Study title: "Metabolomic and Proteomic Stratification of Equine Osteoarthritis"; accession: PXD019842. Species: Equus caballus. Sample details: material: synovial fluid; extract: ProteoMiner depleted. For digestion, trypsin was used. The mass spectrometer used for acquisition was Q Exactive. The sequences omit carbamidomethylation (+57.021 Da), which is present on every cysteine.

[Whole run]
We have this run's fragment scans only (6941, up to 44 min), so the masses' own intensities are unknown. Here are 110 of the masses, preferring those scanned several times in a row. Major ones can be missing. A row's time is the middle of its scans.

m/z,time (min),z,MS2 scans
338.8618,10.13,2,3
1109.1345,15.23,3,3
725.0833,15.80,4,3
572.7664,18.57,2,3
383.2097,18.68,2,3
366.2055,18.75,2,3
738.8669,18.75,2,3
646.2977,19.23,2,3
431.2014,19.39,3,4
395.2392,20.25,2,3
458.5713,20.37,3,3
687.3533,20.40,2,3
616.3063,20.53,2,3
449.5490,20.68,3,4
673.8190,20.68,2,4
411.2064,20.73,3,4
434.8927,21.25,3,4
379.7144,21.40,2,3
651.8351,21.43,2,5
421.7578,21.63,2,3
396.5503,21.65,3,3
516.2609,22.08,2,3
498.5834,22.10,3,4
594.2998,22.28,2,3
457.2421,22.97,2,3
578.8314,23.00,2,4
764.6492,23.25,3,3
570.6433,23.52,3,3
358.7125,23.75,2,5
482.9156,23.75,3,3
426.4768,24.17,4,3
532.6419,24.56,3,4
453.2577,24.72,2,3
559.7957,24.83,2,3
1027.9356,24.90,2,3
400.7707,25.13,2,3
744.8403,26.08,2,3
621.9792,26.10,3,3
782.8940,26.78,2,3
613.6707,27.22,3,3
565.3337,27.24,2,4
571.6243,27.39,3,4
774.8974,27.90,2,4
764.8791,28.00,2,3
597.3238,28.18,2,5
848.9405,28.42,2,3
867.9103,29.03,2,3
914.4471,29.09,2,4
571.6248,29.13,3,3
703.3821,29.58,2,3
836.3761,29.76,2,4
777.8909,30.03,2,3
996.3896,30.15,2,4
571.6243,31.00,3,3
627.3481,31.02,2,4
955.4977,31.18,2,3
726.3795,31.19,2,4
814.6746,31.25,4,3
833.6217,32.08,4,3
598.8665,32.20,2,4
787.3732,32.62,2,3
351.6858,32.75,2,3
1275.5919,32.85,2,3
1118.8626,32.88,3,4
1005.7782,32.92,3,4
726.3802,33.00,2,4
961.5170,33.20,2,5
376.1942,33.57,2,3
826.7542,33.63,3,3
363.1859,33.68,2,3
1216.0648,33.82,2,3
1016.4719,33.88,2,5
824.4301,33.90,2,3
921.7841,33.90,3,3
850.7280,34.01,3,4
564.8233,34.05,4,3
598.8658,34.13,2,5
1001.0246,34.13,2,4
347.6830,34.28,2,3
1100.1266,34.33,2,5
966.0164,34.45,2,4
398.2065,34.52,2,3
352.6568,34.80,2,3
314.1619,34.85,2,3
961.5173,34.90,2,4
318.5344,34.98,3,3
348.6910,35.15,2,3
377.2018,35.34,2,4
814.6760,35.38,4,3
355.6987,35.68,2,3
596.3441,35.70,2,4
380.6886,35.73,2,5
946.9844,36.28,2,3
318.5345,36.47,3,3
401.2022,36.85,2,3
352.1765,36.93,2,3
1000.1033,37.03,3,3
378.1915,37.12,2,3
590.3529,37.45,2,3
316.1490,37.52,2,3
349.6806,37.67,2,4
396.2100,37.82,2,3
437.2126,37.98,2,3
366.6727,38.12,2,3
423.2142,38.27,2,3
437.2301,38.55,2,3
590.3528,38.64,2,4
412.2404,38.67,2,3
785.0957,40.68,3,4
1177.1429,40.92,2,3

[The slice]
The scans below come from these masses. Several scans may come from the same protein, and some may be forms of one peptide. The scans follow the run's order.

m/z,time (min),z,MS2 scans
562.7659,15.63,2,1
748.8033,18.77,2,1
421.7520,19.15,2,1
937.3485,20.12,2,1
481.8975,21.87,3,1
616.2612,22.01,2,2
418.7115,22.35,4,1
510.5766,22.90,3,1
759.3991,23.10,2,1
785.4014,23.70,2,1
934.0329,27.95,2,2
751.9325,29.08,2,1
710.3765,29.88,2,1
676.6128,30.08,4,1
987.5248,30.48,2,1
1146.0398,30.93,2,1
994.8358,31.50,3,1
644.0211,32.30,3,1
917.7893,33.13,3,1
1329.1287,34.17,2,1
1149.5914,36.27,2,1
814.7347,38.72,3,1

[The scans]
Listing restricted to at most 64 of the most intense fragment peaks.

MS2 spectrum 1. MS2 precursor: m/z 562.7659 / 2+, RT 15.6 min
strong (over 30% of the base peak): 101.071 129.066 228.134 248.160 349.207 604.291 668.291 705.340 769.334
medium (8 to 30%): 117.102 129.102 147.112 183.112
Match: GAVQTGM(+15.99)DTTK - 99%
From: Perilipin-4 (PLIN4, A0A3Q2LFC7)
Fragment matches: 147.112 -> y1 +K, 248.160 -> y2 +T, 349.207 -> y3 +T, 668.291 -> y6 +GM(+15.99)D, 769.334 -> y7 +T, 129.066 -> b2 +GA, 228.134 -> b3 +V, 129.102 -> y1-H2O, 604.291 -> y6-CH4SO, 705.340 -> y7-CH4SO, 101.071 -> a2

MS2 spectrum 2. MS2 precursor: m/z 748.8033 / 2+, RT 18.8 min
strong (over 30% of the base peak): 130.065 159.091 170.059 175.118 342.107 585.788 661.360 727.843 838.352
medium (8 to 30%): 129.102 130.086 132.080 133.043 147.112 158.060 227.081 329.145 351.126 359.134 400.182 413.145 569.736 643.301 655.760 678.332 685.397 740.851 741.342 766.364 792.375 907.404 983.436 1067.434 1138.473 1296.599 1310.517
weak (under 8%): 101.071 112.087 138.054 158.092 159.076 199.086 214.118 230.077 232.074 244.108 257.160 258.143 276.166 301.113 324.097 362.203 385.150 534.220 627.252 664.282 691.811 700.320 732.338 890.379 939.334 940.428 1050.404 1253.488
Match: WGDACDNCRSQK - 99%
From: Cartilage oligomeric matrix protein (COMP, F6U3D3)
Fragment matches: 147.112 -> y1 +K, 362.203 -> y3 +SQ, 678.332 -> y5 +CR, 792.375 -> y6 +N, 907.404 -> y7 +D, 1067.434 -> y8 +C, 534.220 -> y8++, 1138.473 -> y9 +A, 569.736 -> y9++, 1253.488 -> y10 +D, 627.252 -> y10++, 1310.517 -> y11 +G, 655.760 -> y11++, 244.108 -> b2 +WG, 359.134 -> b3 +D, 129.102 -> y1-H2O, 130.086 -> y1-NH3, 257.160 -> y2-H2O, 258.143 -> y2-NH3, 890.379 -> y7-NH3, 1050.404 -> y8-NH3, 101.071 -> imm. Q, 112.087 -> imm. R-NH3, 133.043 -> imm. C(cam), 159.091 -> imm. W

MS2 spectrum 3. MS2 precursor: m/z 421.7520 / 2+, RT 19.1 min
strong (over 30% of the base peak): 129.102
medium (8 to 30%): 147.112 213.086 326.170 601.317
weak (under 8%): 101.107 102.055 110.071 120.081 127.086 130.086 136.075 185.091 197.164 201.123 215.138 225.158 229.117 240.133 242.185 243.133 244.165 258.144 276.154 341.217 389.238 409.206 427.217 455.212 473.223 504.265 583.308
Match: LKPDLEK - 90%
Fragment matches: 147.112 -> y1 +K, 276.154 -> y2 +E, 389.238 -> y3 +L, 504.265 -> y4 +D, 601.317 -> y5 +P, 242.185 -> b2 +LK, 129.102 -> y1-H2O, 130.086 -> y1-NH3, 258.144 -> y2-H2O, 583.308 -> y5-H2O, 225.158 -> b2-NH3, 326.170 -> PDL internal, 455.212 -> PDLE internal, 101.107 -> imm. K, 102.055 -> imm. E

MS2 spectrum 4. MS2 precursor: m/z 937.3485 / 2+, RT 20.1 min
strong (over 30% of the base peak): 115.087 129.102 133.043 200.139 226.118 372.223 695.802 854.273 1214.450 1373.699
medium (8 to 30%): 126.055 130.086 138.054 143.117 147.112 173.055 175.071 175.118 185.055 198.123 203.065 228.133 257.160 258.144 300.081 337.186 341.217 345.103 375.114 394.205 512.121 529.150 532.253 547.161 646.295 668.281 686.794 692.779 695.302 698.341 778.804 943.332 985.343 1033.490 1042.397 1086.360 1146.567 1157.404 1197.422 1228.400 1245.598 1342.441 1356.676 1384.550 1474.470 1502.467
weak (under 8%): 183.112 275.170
Match: DSDGDGIGDVCDNCPQK + a sodium ion in place of a proton (+21.982 Da) (site open) - 90%
From: Cartilage oligomeric matrix protein (COMP, F6U3D3)
Fragment matches: 147.112 -> y1 +K, 275.170 -> y2 +Q, 372.223 -> y3 +P, 532.253 -> y4 +C, 646.295 -> y5 +N, 943.332 -> y7 +CD(+21.98), 1042.397 -> y8 +V, 1214.450 -> y10 +GD, 1384.550 -> y12 +GI, 692.779 -> y12++, 778.804 -> y14++ +GD, 203.065 -> b2 +DS, 375.114 -> b4 +DG, 547.161 -> b6 +DG, 1228.400 -> b12, 1342.441 -> b13 +N, 1502.467 -> b14 +C, 129.102 -> y1-H2O, 130.086 -> y1-NH3, 257.160 -> y2-H2O, 258.144 -> y2-NH3, 1197.422 -> y10-NH3, 185.055 -> b2-H2O, 300.081 -> b3-H2O, 529.150 -> b6-H2O, 175.071 -> a2, 1474.470 -> a14, 173.055 -> DG internal, 198.123 -> PQ-CO internal, 226.118 -> PQ internal, 228.133 -> GIG internal, 345.103 -> DGDG internal, 133.043 -> imm. C(cam)

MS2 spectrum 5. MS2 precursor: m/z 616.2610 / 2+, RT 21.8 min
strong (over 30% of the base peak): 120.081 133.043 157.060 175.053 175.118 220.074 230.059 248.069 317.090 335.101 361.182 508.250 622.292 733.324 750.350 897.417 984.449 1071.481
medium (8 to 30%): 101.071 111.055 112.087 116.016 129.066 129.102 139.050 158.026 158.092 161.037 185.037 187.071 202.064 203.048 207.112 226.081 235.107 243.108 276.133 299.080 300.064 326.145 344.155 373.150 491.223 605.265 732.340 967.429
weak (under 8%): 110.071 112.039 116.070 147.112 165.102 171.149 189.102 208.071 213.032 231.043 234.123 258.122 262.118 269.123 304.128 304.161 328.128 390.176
Match: CSSFQNFGER - 99%
From: Albumin (ALB, P35747)
Fragment matches: 175.118 -> y1 +R, 304.161 -> y2 +E, 361.182 -> y3 +G, 508.250 -> y4 +F, 622.292 -> y5 +N, 750.350 -> y6 +Q, 897.417 -> y7 +F, 984.449 -> y8 +S, 1071.481 -> y9 +S, 248.069 -> b2 +CS, 335.101 -> b3 +S, 158.092 -> y1-NH3, 344.155 -> y3-NH3, 491.223 -> y4-NH3, 605.265 -> y5-NH3, 732.340 -> y6-H2O, 733.324 -> y6-NH3, 967.429 -> y8-NH3, 230.059 -> b2-H2O, 317.090 -> b3-H2O, 133.043 -> a1, 220.074 -> a2, 187.071 -> GE internal, 207.112 -> SF-CO internal, 234.123 -> NF-CO internal, 235.107 -> SF internal, 243.108 -> QN internal, 262.118 -> NF internal, 276.133 -> FQ internal, 390.176 -> FQN internal, 101.071 -> imm. Q, 112.087 -> imm. R-NH3, 120.081 -> imm. F

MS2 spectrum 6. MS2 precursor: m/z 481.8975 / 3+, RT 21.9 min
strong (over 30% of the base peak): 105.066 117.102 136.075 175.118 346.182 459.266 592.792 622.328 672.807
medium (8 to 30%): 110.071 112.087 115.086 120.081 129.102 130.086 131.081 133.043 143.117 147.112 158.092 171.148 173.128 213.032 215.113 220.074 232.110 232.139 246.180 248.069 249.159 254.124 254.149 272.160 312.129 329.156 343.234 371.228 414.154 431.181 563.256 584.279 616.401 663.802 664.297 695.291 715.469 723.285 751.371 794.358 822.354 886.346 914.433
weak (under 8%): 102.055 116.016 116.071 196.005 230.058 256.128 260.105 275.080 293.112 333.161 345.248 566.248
Match: VCNRYEYLNGR - 99%
From: Plasminogen (PLG, A0A9L0SQ87)
Fragment matches: 175.118 -> y1 +R, 232.139 -> y2 +G, 346.182 -> y3 +N, 459.266 -> y4 +L, 622.328 -> y5 +Y, 751.371 -> y6 +E, 914.433 -> y7 +Y, 592.792 -> y9++ +NR, 672.807 -> y10++ +C, 260.105 -> b2 +VC, 822.354 -> b6, 158.092 -> y1-NH3, 215.113 -> y2-NH3, 329.156 -> y3-NH3, 584.279 -> y9-NH3++, 663.802 -> y10-H2O++, 664.297 -> y10-NH3++, 232.110 -> a2, 794.358 -> a6, 275.080 -> CN internal, 293.112 -> YE internal, 431.181 -> CNR internal, 563.256 -> NRYE internal, 102.055 -> imm. E, 112.087 -> imm. R-NH3, 133.043 -> imm. C(cam), 136.075 -> imm. Y

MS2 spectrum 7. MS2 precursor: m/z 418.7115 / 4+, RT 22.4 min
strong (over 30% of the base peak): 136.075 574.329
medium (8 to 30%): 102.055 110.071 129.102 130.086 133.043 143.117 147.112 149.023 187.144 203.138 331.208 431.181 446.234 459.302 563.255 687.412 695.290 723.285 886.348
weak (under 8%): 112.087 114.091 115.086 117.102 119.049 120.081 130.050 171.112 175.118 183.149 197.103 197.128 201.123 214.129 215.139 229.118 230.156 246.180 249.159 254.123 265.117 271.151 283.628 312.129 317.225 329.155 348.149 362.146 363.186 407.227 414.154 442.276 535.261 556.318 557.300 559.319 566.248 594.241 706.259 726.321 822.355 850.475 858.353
Compared with scan 6, this peptide measures about 228.15 Da heavier. The peaks in common include that scan's b6. Moved by the same mass: that scan's y3 to 574.329 (y5 here), y4 to 687.412 (y6 here), y5 to 850.475 (y7 here).
Match: VCNRYEYLN(+0.98)GRVK - 99%
From: Plasminogen (PLG, A0A9L0SQ87)
Fragment matches: 147.112 -> y1 +K, 246.180 -> y2 +V, 459.302 -> y4 +GR, 230.156 -> y4++, 574.329 -> y5 +N(+0.98), 687.412 -> y6 +L, 850.475 -> y7 +Y, 822.355 -> b6, 129.102 -> y1-H2O, 130.086 -> y1-NH3, 442.276 -> y4-NH3, 557.300 -> y5-NH3, 329.155 -> N(+0.98)GR internal, 431.181 -> CNR internal, 563.255 -> NRYE internal, 594.241 -> CNRY internal, 102.055 -> imm. E, 112.087 -> imm. R-NH3, 133.043 -> imm. C(cam), 136.075 -> imm. Y

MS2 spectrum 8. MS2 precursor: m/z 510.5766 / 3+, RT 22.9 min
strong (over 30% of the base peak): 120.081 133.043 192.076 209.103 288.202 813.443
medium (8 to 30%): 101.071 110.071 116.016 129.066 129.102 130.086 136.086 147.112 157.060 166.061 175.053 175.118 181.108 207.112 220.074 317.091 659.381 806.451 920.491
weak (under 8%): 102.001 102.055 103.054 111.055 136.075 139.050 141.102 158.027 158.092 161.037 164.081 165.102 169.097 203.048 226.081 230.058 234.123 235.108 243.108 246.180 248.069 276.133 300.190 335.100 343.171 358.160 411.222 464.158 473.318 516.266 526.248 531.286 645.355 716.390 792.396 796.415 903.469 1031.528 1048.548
Against scan 5, the neutral mass is about 298.20 Da heavier. Shared peaks include that scan's b2 and b3. Shifted by that mass: scan 5's y1 to 473.318 (y4 here), y3 to 659.381 (y6 here), y4 to 806.451 (y7 here), y5 to 920.491 (y8 here), y6 to 1048.548 (y9 here).
Match: CSSFQNFGERAVK - 99%
From: Albumin (ALB, P35747)
Fragment matches: 147.112 -> y1 +K, 246.180 -> y2 +V, 473.318 -> y4 +RA, 659.381 -> y6 +GE, 806.451 -> y7 +F, 920.491 -> y8 +N, 1048.548 -> y9 +Q, 248.069 -> b2 +CS, 335.100 -> b3 +S, 129.102 -> y1-H2O, 130.086 -> y1-NH3, 300.190 -> y3-NH3, 903.469 -> y8-NH3, 1031.528 -> y9-NH3, 516.266 -> y9-NH3++, 230.058 -> b2-H2O, 317.091 -> b3-H2O, 464.158 -> b4-H2O, 133.043 -> a1, 220.074 -> a2, 343.171 -> GER internal, 101.071 -> imm. Q, 102.055 -> imm. E, 120.081 -> imm. F

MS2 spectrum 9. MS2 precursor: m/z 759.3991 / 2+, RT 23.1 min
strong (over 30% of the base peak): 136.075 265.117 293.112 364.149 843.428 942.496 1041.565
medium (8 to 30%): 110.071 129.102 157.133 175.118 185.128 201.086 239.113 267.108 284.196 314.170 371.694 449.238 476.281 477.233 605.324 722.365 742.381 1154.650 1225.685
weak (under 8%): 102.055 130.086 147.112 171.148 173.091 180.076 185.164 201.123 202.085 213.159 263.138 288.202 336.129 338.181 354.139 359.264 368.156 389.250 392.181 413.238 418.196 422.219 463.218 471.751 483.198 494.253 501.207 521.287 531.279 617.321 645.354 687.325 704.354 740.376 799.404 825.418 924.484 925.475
Match: YEALVVTHESTIR - 99%
From: Fibrinogen gamma chain (FGG, F6W2Y1)
Fragment matches: 175.118 -> y1 +R, 288.202 -> y2 +I, 389.250 -> y3 +T, 476.281 -> y4 +S, 605.324 -> y5 +E, 742.381 -> y6 +H, 371.694 -> y6++, 843.428 -> y7 +T, 422.219 -> y7++, 942.496 -> y8 +V, 471.751 -> y8++, 1041.565 -> y9 +V, 521.287 -> y9++, 1154.650 -> y10 +L, 1225.685 -> y11 +A, 293.112 -> b2 +YE, 364.149 -> b3 +A, 477.233 -> b4 +L, 825.418 -> y7-H2O, 924.484 -> y8-H2O, 925.475 -> y8-NH3, 265.117 -> a2, 449.238 -> a4, 157.133 -> AL-CO internal, 173.091 -> EA-CO internal, 185.128 -> AL internal, 185.164 -> LV-CO internal, 201.086 -> EA internal, 201.123 -> VT internal, 213.159 -> LV internal, 239.113 -> TH internal, 267.108 -> HE internal, 284.196 -> ALV internal, 314.170 -> EAL internal, 336.129 -> HES-H2O internal, 338.181 -> VTH internal, 354.139 -> HES internal, 368.156 -> THE internal, 413.238 -> EALV internal, 102.055 -> imm. E, 110.071 -> imm. H, 136.075 -> imm. Y

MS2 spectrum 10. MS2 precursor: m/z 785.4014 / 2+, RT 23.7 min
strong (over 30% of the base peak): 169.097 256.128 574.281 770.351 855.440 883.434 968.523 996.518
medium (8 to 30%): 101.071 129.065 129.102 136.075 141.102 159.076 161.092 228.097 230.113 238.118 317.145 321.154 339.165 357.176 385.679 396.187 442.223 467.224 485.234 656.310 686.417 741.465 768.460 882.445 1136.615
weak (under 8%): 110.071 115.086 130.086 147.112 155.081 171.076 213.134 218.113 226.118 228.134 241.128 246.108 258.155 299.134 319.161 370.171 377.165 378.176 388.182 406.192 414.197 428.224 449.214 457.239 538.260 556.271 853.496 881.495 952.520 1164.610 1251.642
Match: DGRGAAQNIIPASTGAA - 99%
From: Glyceraldehyde-3-phosphate dehydrogenase (GAPDH, A0A9L0SCR2)
Fragment matches: 161.092 -> y2 +AA, 218.113 -> y3 +G, 319.161 -> y4 +T, 406.192 -> y5 +S, 574.281 -> y7 +PA, 656.310 -> b7, 770.351 -> b8 +N, 385.679 -> b8++, 883.434 -> b9 +I, 442.223 -> b9++, 996.518 -> b10 +I, 1164.610 -> b12 +PA, 1251.642 -> b13 +S, 388.182 -> y5-H2O, 556.271 -> y7-H2O, 377.165 -> b8-NH3++, 855.440 -> a9, 968.523 -> a10, 1136.615 -> a12, 228.097 -> STG-H2O internal, 230.113 -> TGA internal, 238.118 -> PAS-H2O internal, 246.108 -> STG internal, 256.128 -> PAS internal, 317.145 -> ASTG internal, 357.176 -> PAST internal, 414.197 -> PASTG internal, 485.234 -> PASTGA internal, 101.071 -> imm. Q

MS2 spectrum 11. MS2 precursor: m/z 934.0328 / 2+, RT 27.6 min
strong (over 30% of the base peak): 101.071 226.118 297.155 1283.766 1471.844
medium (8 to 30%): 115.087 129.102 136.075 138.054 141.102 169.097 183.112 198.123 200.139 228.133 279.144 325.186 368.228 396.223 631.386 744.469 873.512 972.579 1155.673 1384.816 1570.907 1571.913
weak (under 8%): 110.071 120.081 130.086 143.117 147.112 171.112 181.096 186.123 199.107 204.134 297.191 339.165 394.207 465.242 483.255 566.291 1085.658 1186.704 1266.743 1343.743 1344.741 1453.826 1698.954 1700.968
Match: APQVSTPTLVEIGRTLGK - 99%
From: Albumin (ALB, P35747)
Fragment matches: 147.112 -> y1 +K, 204.134 -> y2 +G, 631.386 -> y6, 744.469 -> y7 +I, 873.512 -> y8 +E, 972.579 -> y9 +V, 1085.658 -> y10 +L, 1186.704 -> y11 +T, 1283.766 -> y12 +P, 1384.816 -> y13 +T, 1471.844 -> y14 +S, 1570.907 -> y15 +V, 1698.954 -> y16 +Q, 169.097 -> b2 +AP, 297.155 -> b3 +Q, 396.223 -> b4 +V, 483.255 -> b5 +S, 129.102 -> y1-H2O, 130.086 -> y1-NH3, 186.123 -> y2-H2O, 1266.743 -> y12-NH3, 1453.826 -> y14-H2O, 279.144 -> b3-H2O, 465.242 -> b5-H2O, 566.291 -> b6-H2O, 141.102 -> a2, 368.228 -> a4, 143.117 -> IG-CO internal, 171.112 -> IG internal, 181.096 -> TP-H2O internal, 198.123 -> PQ-CO internal, 199.107 -> TP internal, 200.139 -> QV-CO internal, 226.118 -> PQ internal, 228.133 -> QV internal, 325.186 -> PQV internal, 101.071 -> imm. Q, 1571.913 -> y15 iso1

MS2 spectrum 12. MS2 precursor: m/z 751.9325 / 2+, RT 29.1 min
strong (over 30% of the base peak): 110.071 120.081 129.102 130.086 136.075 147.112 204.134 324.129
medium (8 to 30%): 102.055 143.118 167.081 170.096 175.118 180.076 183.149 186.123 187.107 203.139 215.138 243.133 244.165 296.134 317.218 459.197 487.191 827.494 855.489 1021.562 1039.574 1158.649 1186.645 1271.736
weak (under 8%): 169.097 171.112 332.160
Match: ELLTRELPSFLGK - 99%
From: Protein S100 (S100A4, F6UF75)
Fragment matches: 147.112 -> y1 +K, 204.134 -> y2 +G, 317.218 -> y3 +L, 243.133 -> b2 +EL, 855.489 -> b7, 1039.574 -> b9 +PS, 1186.645 -> b10 +F, 129.102 -> y1-H2O, 130.086 -> y1-NH3, 186.123 -> y2-H2O, 187.107 -> y2-NH3, 1021.562 -> b9-H2O, 102.055 -> a1, 215.138 -> a2, 827.494 -> a7, 1158.649 -> a10, 143.118 -> LG-CO internal, 171.112 -> LG internal, 332.160 -> PSF internal, 120.081 -> imm. F

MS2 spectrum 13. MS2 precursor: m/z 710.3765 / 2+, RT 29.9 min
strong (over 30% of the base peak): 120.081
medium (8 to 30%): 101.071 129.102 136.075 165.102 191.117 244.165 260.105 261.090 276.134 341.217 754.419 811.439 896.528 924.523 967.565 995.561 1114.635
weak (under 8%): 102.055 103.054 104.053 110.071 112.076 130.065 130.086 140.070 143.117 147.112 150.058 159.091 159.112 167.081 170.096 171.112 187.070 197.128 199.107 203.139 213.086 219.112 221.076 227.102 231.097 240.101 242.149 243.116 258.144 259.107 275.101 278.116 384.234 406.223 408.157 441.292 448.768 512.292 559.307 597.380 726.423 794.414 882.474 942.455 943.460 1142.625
Match: LNRQLEGLAFQM - 99%
From: Apolipoprotein A-IV (APOA4, A0A5F5PEE6)
Fragment matches: 150.058 -> y1 +M, 278.116 -> y2 +Q, 384.234 -> b3 +LNR, 512.292 -> b4 +Q, 754.419 -> b6 +LE, 811.439 -> b7 +G, 406.223 -> b7++, 924.523 -> b8 +L, 995.561 -> b9 +A, 1142.625 -> b10 +F, 260.105 -> y2-H2O, 261.090 -> y2-NH3, 408.157 -> y3-NH3, 794.414 -> b7-NH3, 726.423 -> a6, 896.528 -> a8, 967.565 -> a9, 1114.635 -> a10, 242.149 -> GLA internal, 101.071 -> imm. Q, 102.055 -> imm. E, 104.053 -> imm. M, 120.081 -> imm. F

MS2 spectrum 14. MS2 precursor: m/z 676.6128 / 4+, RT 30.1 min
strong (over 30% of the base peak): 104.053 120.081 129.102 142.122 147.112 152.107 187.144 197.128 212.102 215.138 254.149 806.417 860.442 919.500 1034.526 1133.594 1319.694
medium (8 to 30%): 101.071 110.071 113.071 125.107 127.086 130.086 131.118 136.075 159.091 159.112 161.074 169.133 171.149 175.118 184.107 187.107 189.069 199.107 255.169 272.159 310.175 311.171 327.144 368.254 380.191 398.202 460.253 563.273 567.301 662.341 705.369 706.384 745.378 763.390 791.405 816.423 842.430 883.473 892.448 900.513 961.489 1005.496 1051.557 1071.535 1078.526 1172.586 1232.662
Match: LTGMAFRVPTPNVSVVDLTCRLEK - 90%
From: Glyceraldehyde-3-phosphate dehydrogenase (GAPDH, A0A9L0SCR2)
Fragment matches: 147.112 -> y1 +K, 705.369 -> y5, 806.417 -> y6 +T, 919.500 -> y7 +L, 460.253 -> y7++, 1034.526 -> y8 +D, 1133.594 -> y9 +V, 567.301 -> y9++, 1232.662 -> y10 +V, 1319.694 -> y11 +S, 215.138 -> b2 +LT, 272.159 -> b3 +G, 129.102 -> y1-H2O, 130.086 -> y1-NH3, 197.128 -> b2-H2O, 254.149 -> b3-H2O, 1071.535 -> b20-NH3++, 187.144 -> a2, 159.112 -> VS-CO internal, 161.074 -> GM-CO internal, 184.107 -> PN-CO internal, 187.107 -> VS internal, 189.069 -> GM internal, 199.107 -> PT internal, 212.102 -> PN internal, 311.171 -> PNV internal, 398.202 -> PNVS internal, 104.053 -> imm. M, 120.081 -> imm. F

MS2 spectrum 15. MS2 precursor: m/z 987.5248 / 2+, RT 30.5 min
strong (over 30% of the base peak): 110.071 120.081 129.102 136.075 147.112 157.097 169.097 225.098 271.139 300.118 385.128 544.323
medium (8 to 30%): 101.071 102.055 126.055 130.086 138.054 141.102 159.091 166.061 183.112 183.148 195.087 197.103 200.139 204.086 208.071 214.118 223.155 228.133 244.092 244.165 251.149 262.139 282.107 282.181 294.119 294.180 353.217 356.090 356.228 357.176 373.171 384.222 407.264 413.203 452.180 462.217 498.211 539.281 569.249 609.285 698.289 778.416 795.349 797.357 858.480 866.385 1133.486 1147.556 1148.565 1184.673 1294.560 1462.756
Match: GVNLQDYLNVTNVHLFK - 99%
From: Coagulation factor XIII A chain (F13A1, F6UZI2)
Fragment matches: 147.112 -> y1 +K, 294.180 -> y2 +F, 407.264 -> y3 +L, 544.323 -> y4 +H, 858.480 -> y7 +TNV, 1184.673 -> y10 +LNV, 1462.756 -> y12 +DY, 157.097 -> b2 +GV, 271.139 -> b3 +N, 384.222 -> b4 +L, 130.086 -> y1-NH3, 129.102 -> a2, 356.228 -> a4, 357.176 -> LQD internal, 101.071 -> imm. Q, 110.071 -> imm. H, 120.081 -> imm. F, 136.075 -> imm. Y
Probable co-eluting peptide: SHCIAEVKEDDLPSDLPALAADFAEDK, 3+, precursor 986.13. Ions: 225.098 -> b2, 262.139 -> y2, 385.128 -> b3, 462.217 -> y4, 498.211 -> b4, 569.249 -> b5, 609.285 -> y5, 698.289 -> b6, 795.349 -> y7, 797.357 -> b7, 866.385 -> y8, 1147.556 -> y11

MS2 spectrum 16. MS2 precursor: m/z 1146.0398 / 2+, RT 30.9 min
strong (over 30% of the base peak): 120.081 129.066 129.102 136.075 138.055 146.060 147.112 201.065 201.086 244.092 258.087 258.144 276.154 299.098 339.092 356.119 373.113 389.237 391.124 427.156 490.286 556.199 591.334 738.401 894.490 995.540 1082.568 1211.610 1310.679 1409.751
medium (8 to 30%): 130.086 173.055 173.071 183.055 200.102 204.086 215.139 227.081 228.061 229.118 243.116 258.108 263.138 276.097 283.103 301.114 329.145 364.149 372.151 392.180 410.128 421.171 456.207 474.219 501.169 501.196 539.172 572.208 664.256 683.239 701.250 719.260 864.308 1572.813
Match: W(+31.99)GDAGAEYVVESTGVFTTLEK - 85%
From: Glyceraldehyde-3-phosphate dehydrogenase (GAPDH, A0A9L0SCR2)
Fragment matches: 147.112 -> y1 +K, 276.154 -> y2 +E, 389.237 -> y3 +L, 490.286 -> y4 +T, 591.334 -> y5 +T, 738.401 -> y6 +F, 894.490 -> y8 +GV, 995.540 -> y9 +T, 1082.568 -> y10 +S, 1211.610 -> y11 +E, 1310.679 -> y12 +V, 1409.751 -> y13 +V, 1572.813 -> y14 +Y, 276.097 -> b2 +W(+31.99)G, 391.124 -> b3 +D, 719.260 -> b7, 129.102 -> y1-H2O, 130.086 -> y1-NH3, 258.144 -> y2-H2O, 258.087 -> b2-H2O, 373.113 -> b3-H2O, 501.169 -> b5-H2O, 572.208 -> b6-H2O, 701.250 -> b7-H2O, 864.308 -> b8-H2O, 129.066 -> AG internal, 173.055 -> GD internal, 200.102 -> AGA internal, 201.086 -> AE internal, 215.139 -> TL internal, 229.118 -> VE internal, 244.092 -> GDA internal, 258.108 -> GAE internal, 263.138 -> YV internal, 301.114 -> GDAG internal, 329.145 -> AGAE internal, 364.149 -> AEY internal, 392.180 -> EYV internal, 421.171 -> GAEY internal, 120.081 -> imm. F, 136.075 -> imm. Y

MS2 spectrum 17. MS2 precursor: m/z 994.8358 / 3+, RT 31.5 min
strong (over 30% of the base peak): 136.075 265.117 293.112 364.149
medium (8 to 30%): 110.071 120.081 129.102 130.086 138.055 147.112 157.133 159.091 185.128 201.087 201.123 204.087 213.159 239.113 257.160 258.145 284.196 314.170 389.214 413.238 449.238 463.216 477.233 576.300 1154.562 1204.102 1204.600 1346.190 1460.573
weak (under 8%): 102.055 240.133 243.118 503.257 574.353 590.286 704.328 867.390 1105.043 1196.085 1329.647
Relative to scan 9, this peptide measures about 1464.70 Da heavier. The peaks in common include that scan's b2, b3 and b4. Shifted by that mass, divided by the ion's charge: that scan's y7++ to 1154.562 (y19++ here), y8++ to 1204.102 (y20++ here).
Match: YEALVVTHESTIRFLQDIYNSNNQK - 90%
From: Fibrinogen gamma chain (FGG, F6W2Y1)
Fragment matches: 147.112 -> y1 +K, 389.214 -> y3 +NQ, 503.257 -> y4 +N, 590.286 -> y5 +S, 704.328 -> y6 +N, 867.390 -> y7 +Y, 1154.562 -> y19++, 1204.102 -> y20++ +V, 293.112 -> b2 +YE, 364.149 -> b3 +A, 477.233 -> b4 +L, 576.300 -> b5 +V, 129.102 -> y1-H2O, 130.086 -> y1-NH3, 257.160 -> y2-H2O, 258.145 -> y2-NH3, 265.117 -> a2, 449.238 -> a4, 157.133 -> AL-CO internal, 185.128 -> AL internal, 201.087 -> EA internal, 201.123 -> VT internal, 213.159 -> LV internal, 239.113 -> TH internal, 284.196 -> ALV internal, 314.170 -> EAL internal, 413.238 -> EALV internal, 102.055 -> imm. E, 110.071 -> imm. H, 120.081 -> imm. F, 136.075 -> imm. Y, 1204.600 -> y20++ iso1

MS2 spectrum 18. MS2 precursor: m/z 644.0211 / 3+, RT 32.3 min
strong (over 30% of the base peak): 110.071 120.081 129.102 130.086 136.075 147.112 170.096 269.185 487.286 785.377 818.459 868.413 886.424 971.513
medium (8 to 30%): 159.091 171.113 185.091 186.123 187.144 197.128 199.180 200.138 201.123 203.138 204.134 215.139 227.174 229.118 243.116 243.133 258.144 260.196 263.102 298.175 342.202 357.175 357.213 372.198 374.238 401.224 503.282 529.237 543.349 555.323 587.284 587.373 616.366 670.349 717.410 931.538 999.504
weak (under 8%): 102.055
Match: GRILDDDTIITTLENLK - 99%
From: Cytoplasmic dynein 1 heavy chain 1 (DYNC1H1, A0A9L0TRH1)
Fragment matches: 147.112 -> y1 +K, 260.196 -> y2 +L, 374.238 -> y3 +N, 503.282 -> y4 +E, 616.366 -> y5 +L, 717.410 -> y6 +T, 818.459 -> y7 +T, 931.538 -> y8 +I, 555.323 -> b5, 670.349 -> b6 +D, 785.377 -> b7 +D, 886.424 -> b8 +T, 999.504 -> b9 +I, 129.102 -> y1-H2O, 130.086 -> y1-NH3, 357.213 -> y3-NH3, 401.224 -> y7-NH3++, 868.413 -> b8-H2O, 971.513 -> a9, 342.202 -> ILD internal, 357.175 -> LEN internal, 102.055 -> imm. E

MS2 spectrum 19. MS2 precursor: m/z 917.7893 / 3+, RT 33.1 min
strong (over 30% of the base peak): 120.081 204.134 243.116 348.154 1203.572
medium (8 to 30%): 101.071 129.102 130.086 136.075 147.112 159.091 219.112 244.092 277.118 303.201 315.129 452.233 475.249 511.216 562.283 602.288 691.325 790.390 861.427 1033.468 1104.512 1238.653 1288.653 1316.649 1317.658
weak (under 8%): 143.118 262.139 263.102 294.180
Match: DSQEAQRFALGIFAINEAVESGDVGK - 98%
From: Ras GTPase-activating-like protein IQGAP1 (IQGAP1, A0A3Q2HXB2)
Fragment matches: 147.112 -> y1 +K, 204.134 -> y2 +G, 303.201 -> y3 +V, 475.249 -> y5 +GD, 562.283 -> y6 +S, 691.325 -> y7 +E, 790.390 -> y8 +V, 861.427 -> y9 +A, 1104.512 -> y11 +NE, 1033.468 -> b9, 1203.572 -> b11 +LG, 602.288 -> b11++, 1316.649 -> b12 +I, 129.102 -> y1-H2O, 130.086 -> y1-NH3, 1288.653 -> a12, 219.112 -> FA internal, 244.092 -> NE internal, 315.129 -> NEA internal, 101.071 -> imm. Q, 120.081 -> imm. F, 1317.658 -> b12 iso1

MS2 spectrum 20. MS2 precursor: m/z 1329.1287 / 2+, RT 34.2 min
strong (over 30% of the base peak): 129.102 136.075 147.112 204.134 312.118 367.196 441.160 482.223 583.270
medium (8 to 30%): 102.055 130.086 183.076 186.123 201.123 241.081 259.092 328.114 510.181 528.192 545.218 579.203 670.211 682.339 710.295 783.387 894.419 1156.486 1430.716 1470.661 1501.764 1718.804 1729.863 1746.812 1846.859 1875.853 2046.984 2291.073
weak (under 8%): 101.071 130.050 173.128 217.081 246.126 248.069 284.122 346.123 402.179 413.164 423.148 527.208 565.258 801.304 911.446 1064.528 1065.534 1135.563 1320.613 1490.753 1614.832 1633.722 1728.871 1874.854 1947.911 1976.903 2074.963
Match: (-17.03)-QAEESCLQNLASRYLQTVTDYGK - 99%
From: Apolipoprotein A-II (APOA2, P83704)
Fragment matches: 147.112 -> y1 +K, 204.134 -> y2 +G, 367.196 -> y3 +Y, 482.223 -> y4 +D, 583.270 -> y5 +T, 682.339 -> y6 +V, 783.387 -> y7 +T, 911.446 -> y8 +Q, 1430.716 -> y12, 1501.764 -> y13 +A, 1614.832 -> y14 +L, 1728.871 -> y15 +N, 1065.534 -> y18++ +CLQ, 183.076 -> b2 +(-17.03)-QA, 312.118 -> b3 +E, 441.160 -> b4 +E, 528.192 -> b5 +S, 801.304 -> b7 +CL, 1156.486 -> b10 +QNL, 1470.661 -> b13 +ASR, 1633.722 -> b14 +Y, 1746.812 -> b15 +L, 1874.854 -> b16 +Q, 2074.963 -> b18 +TV, 2291.073 -> b20 +TD, 129.102 -> y1-H2O, 130.086 -> y1-NH3, 186.123 -> y2-H2O, 565.258 -> y5-H2O, 894.419 -> y8-NH3, 423.148 -> b4-H2O, 510.181 -> b5-H2O, 670.211 -> b6-H2O, 284.122 -> a3, 413.164 -> a4, 1718.804 -> a15, 1846.859 -> a16, 2046.984 -> a18, 1320.613 -> parent-NH3++, 173.128 -> TV-CO internal, 201.123 -> TV internal, 217.081 -> ES internal, 241.081 -> EE-H2O internal, 248.069 -> SC internal, 259.092 -> EE internal, 328.114 -> EES-H2O internal, 346.123 -> EES internal, 402.179 -> CLQ internal, 101.071 -> imm. Q, 102.055 -> imm. E, 136.075 -> imm. Y, 1729.863 -> y15 iso1, 1875.853 -> b16 iso1

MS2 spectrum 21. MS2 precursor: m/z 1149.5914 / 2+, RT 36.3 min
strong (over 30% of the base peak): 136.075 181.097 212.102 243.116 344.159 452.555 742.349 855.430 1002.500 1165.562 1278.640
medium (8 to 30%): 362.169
Match: LEAYQHLFYLLQTNPTYLA - 90%
From: Ras GTPase-activating-like protein IQGAP1 (IQGAP1, A0A3Q2HXB2)
Fragment matches: 742.349 -> b6, 855.430 -> b7 +L, 1002.500 -> b8 +F, 1165.562 -> b9 +Y, 1278.640 -> b10 +L, 212.102 -> NP internal, 344.159 -> PTY-H2O internal, 362.169 -> PTY internal, 136.075 -> imm. Y

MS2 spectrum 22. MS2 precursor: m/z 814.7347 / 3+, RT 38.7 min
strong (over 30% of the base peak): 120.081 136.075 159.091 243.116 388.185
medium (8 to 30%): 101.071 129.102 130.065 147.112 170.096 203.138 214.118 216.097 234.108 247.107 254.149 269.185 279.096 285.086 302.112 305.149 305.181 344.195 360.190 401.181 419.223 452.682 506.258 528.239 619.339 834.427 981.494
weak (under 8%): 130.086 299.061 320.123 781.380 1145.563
Match: VNADQVATVVWDYFSQLSNSAK - 90%
From: Apolipoprotein A-IV (APOA4, A0A5F5PEE6)
Fragment matches: 147.112 -> y1 +K, 305.181 -> y3 +SA, 419.223 -> y4 +N, 506.258 -> y5 +S, 619.339 -> y6 +L, 834.427 -> y8 +SQ, 981.494 -> y9 +F, 214.118 -> b2 +VN, 528.239 -> b5 +ADQ, 129.102 -> y1-H2O, 130.086 -> y1-NH3, 781.380 -> b8-H2O, 216.097 -> SQ internal, 279.096 -> DY internal, 302.112 -> WD internal, 401.181 -> VWD internal, 101.071 -> imm. Q, 120.081 -> imm. F, 136.075 -> imm. Y, 159.091 -> imm. W

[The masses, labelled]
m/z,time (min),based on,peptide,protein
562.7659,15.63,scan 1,GAVQTGM(+15.99)DTTK,PLIN4
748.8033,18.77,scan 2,WGDACDNCRSQK,COMP
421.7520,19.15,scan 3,LKPDLEK,-
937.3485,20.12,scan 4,"DSDGDGIGDVCDNCPQK plus a sodium ion in place of a proton (+21.982 Da), site not determined",COMP
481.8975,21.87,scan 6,VCNRYEYLNGR,PLG
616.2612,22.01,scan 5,CSSFQNFGER,ALB
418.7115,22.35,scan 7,VCNRYEYLN(+0.98)GRVK,PLG
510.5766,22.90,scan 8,CSSFQNFGERAVK,ALB
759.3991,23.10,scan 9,YEALVVTHESTIR,FGG
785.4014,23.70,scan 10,DGRGAAQNIIPASTGAA,GAPDH
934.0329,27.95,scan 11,APQVSTPTLVEIGRTLGK,ALB
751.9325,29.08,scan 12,ELLTRELPSFLGK,S100A4
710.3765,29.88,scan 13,LNRQLEGLAFQM,APOA4
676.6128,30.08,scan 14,LTGMAFRVPTPNVSVVDLTCRLEK,GAPDH
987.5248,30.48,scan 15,GVNLQDYLNVTNVHLFK,F13A1
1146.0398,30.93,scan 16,W(+31.99)GDAGAEYVVESTGVFTTLEK,GAPDH
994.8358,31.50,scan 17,YEALVVTHESTIRFLQDIYNSNNQK,FGG
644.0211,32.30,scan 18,GRILDDDTIITTLENLK,DYNC1H1
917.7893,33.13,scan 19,DSQEAQRFALGIFAINEAVESGDVGK,IQGAP1
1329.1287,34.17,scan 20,(-17.03)-QAEESCLQNLASRYLQTVTDYGK,APOA2
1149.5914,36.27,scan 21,LEAYQHLFYLLQTNPTYLA,IQGAP1
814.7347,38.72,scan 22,VNADQVATVVWDYFSQLSNSAK,APOA4

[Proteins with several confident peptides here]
- Scans 2 and 4: 2 peptides of Cartilage oligomeric matrix protein (COMP, F6U3D3). These scans cover residues 348-359 and 401-417 of its 761 residues.
- Scans 5, 8 and 11: 3 peptides of Albumin (ALB, P35747). These scans cover residues 223-235 and 438-455 of its 607 residues.
- Scans 6 and 7: 2 peptides of Plasminogen (PLG, A0A9L0SQ87). These scans cover residues 796-808 of its 878 residues.
- Scans 9 and 17: 2 peptides of Fibrinogen gamma chain (FGG, F6W2Y1). These scans cover residues 122-146 of its 444 residues.
- Scans 10, 14 and 16: 3 peptides of Glyceraldehyde-3-phosphate dehydrogenase (GAPDH, A0A9L0SCR2). These scans cover residues 99-119, 210-226 and 240-263 of its 347 residues.
- Scans 13 and 22: 2 peptides of Apolipoprotein A-IV (APOA4, A0A5F5PEE6). These scans cover residues 22-43 and 234-245 of its 381 residues.
- Scans 19 and 21: 2 peptides of Ras GTPase-activating-like protein IQGAP1 (IQGAP1, A0A3Q2HXB2). These scans cover residues 808-833 and 1161-1179 of its 1849 residues.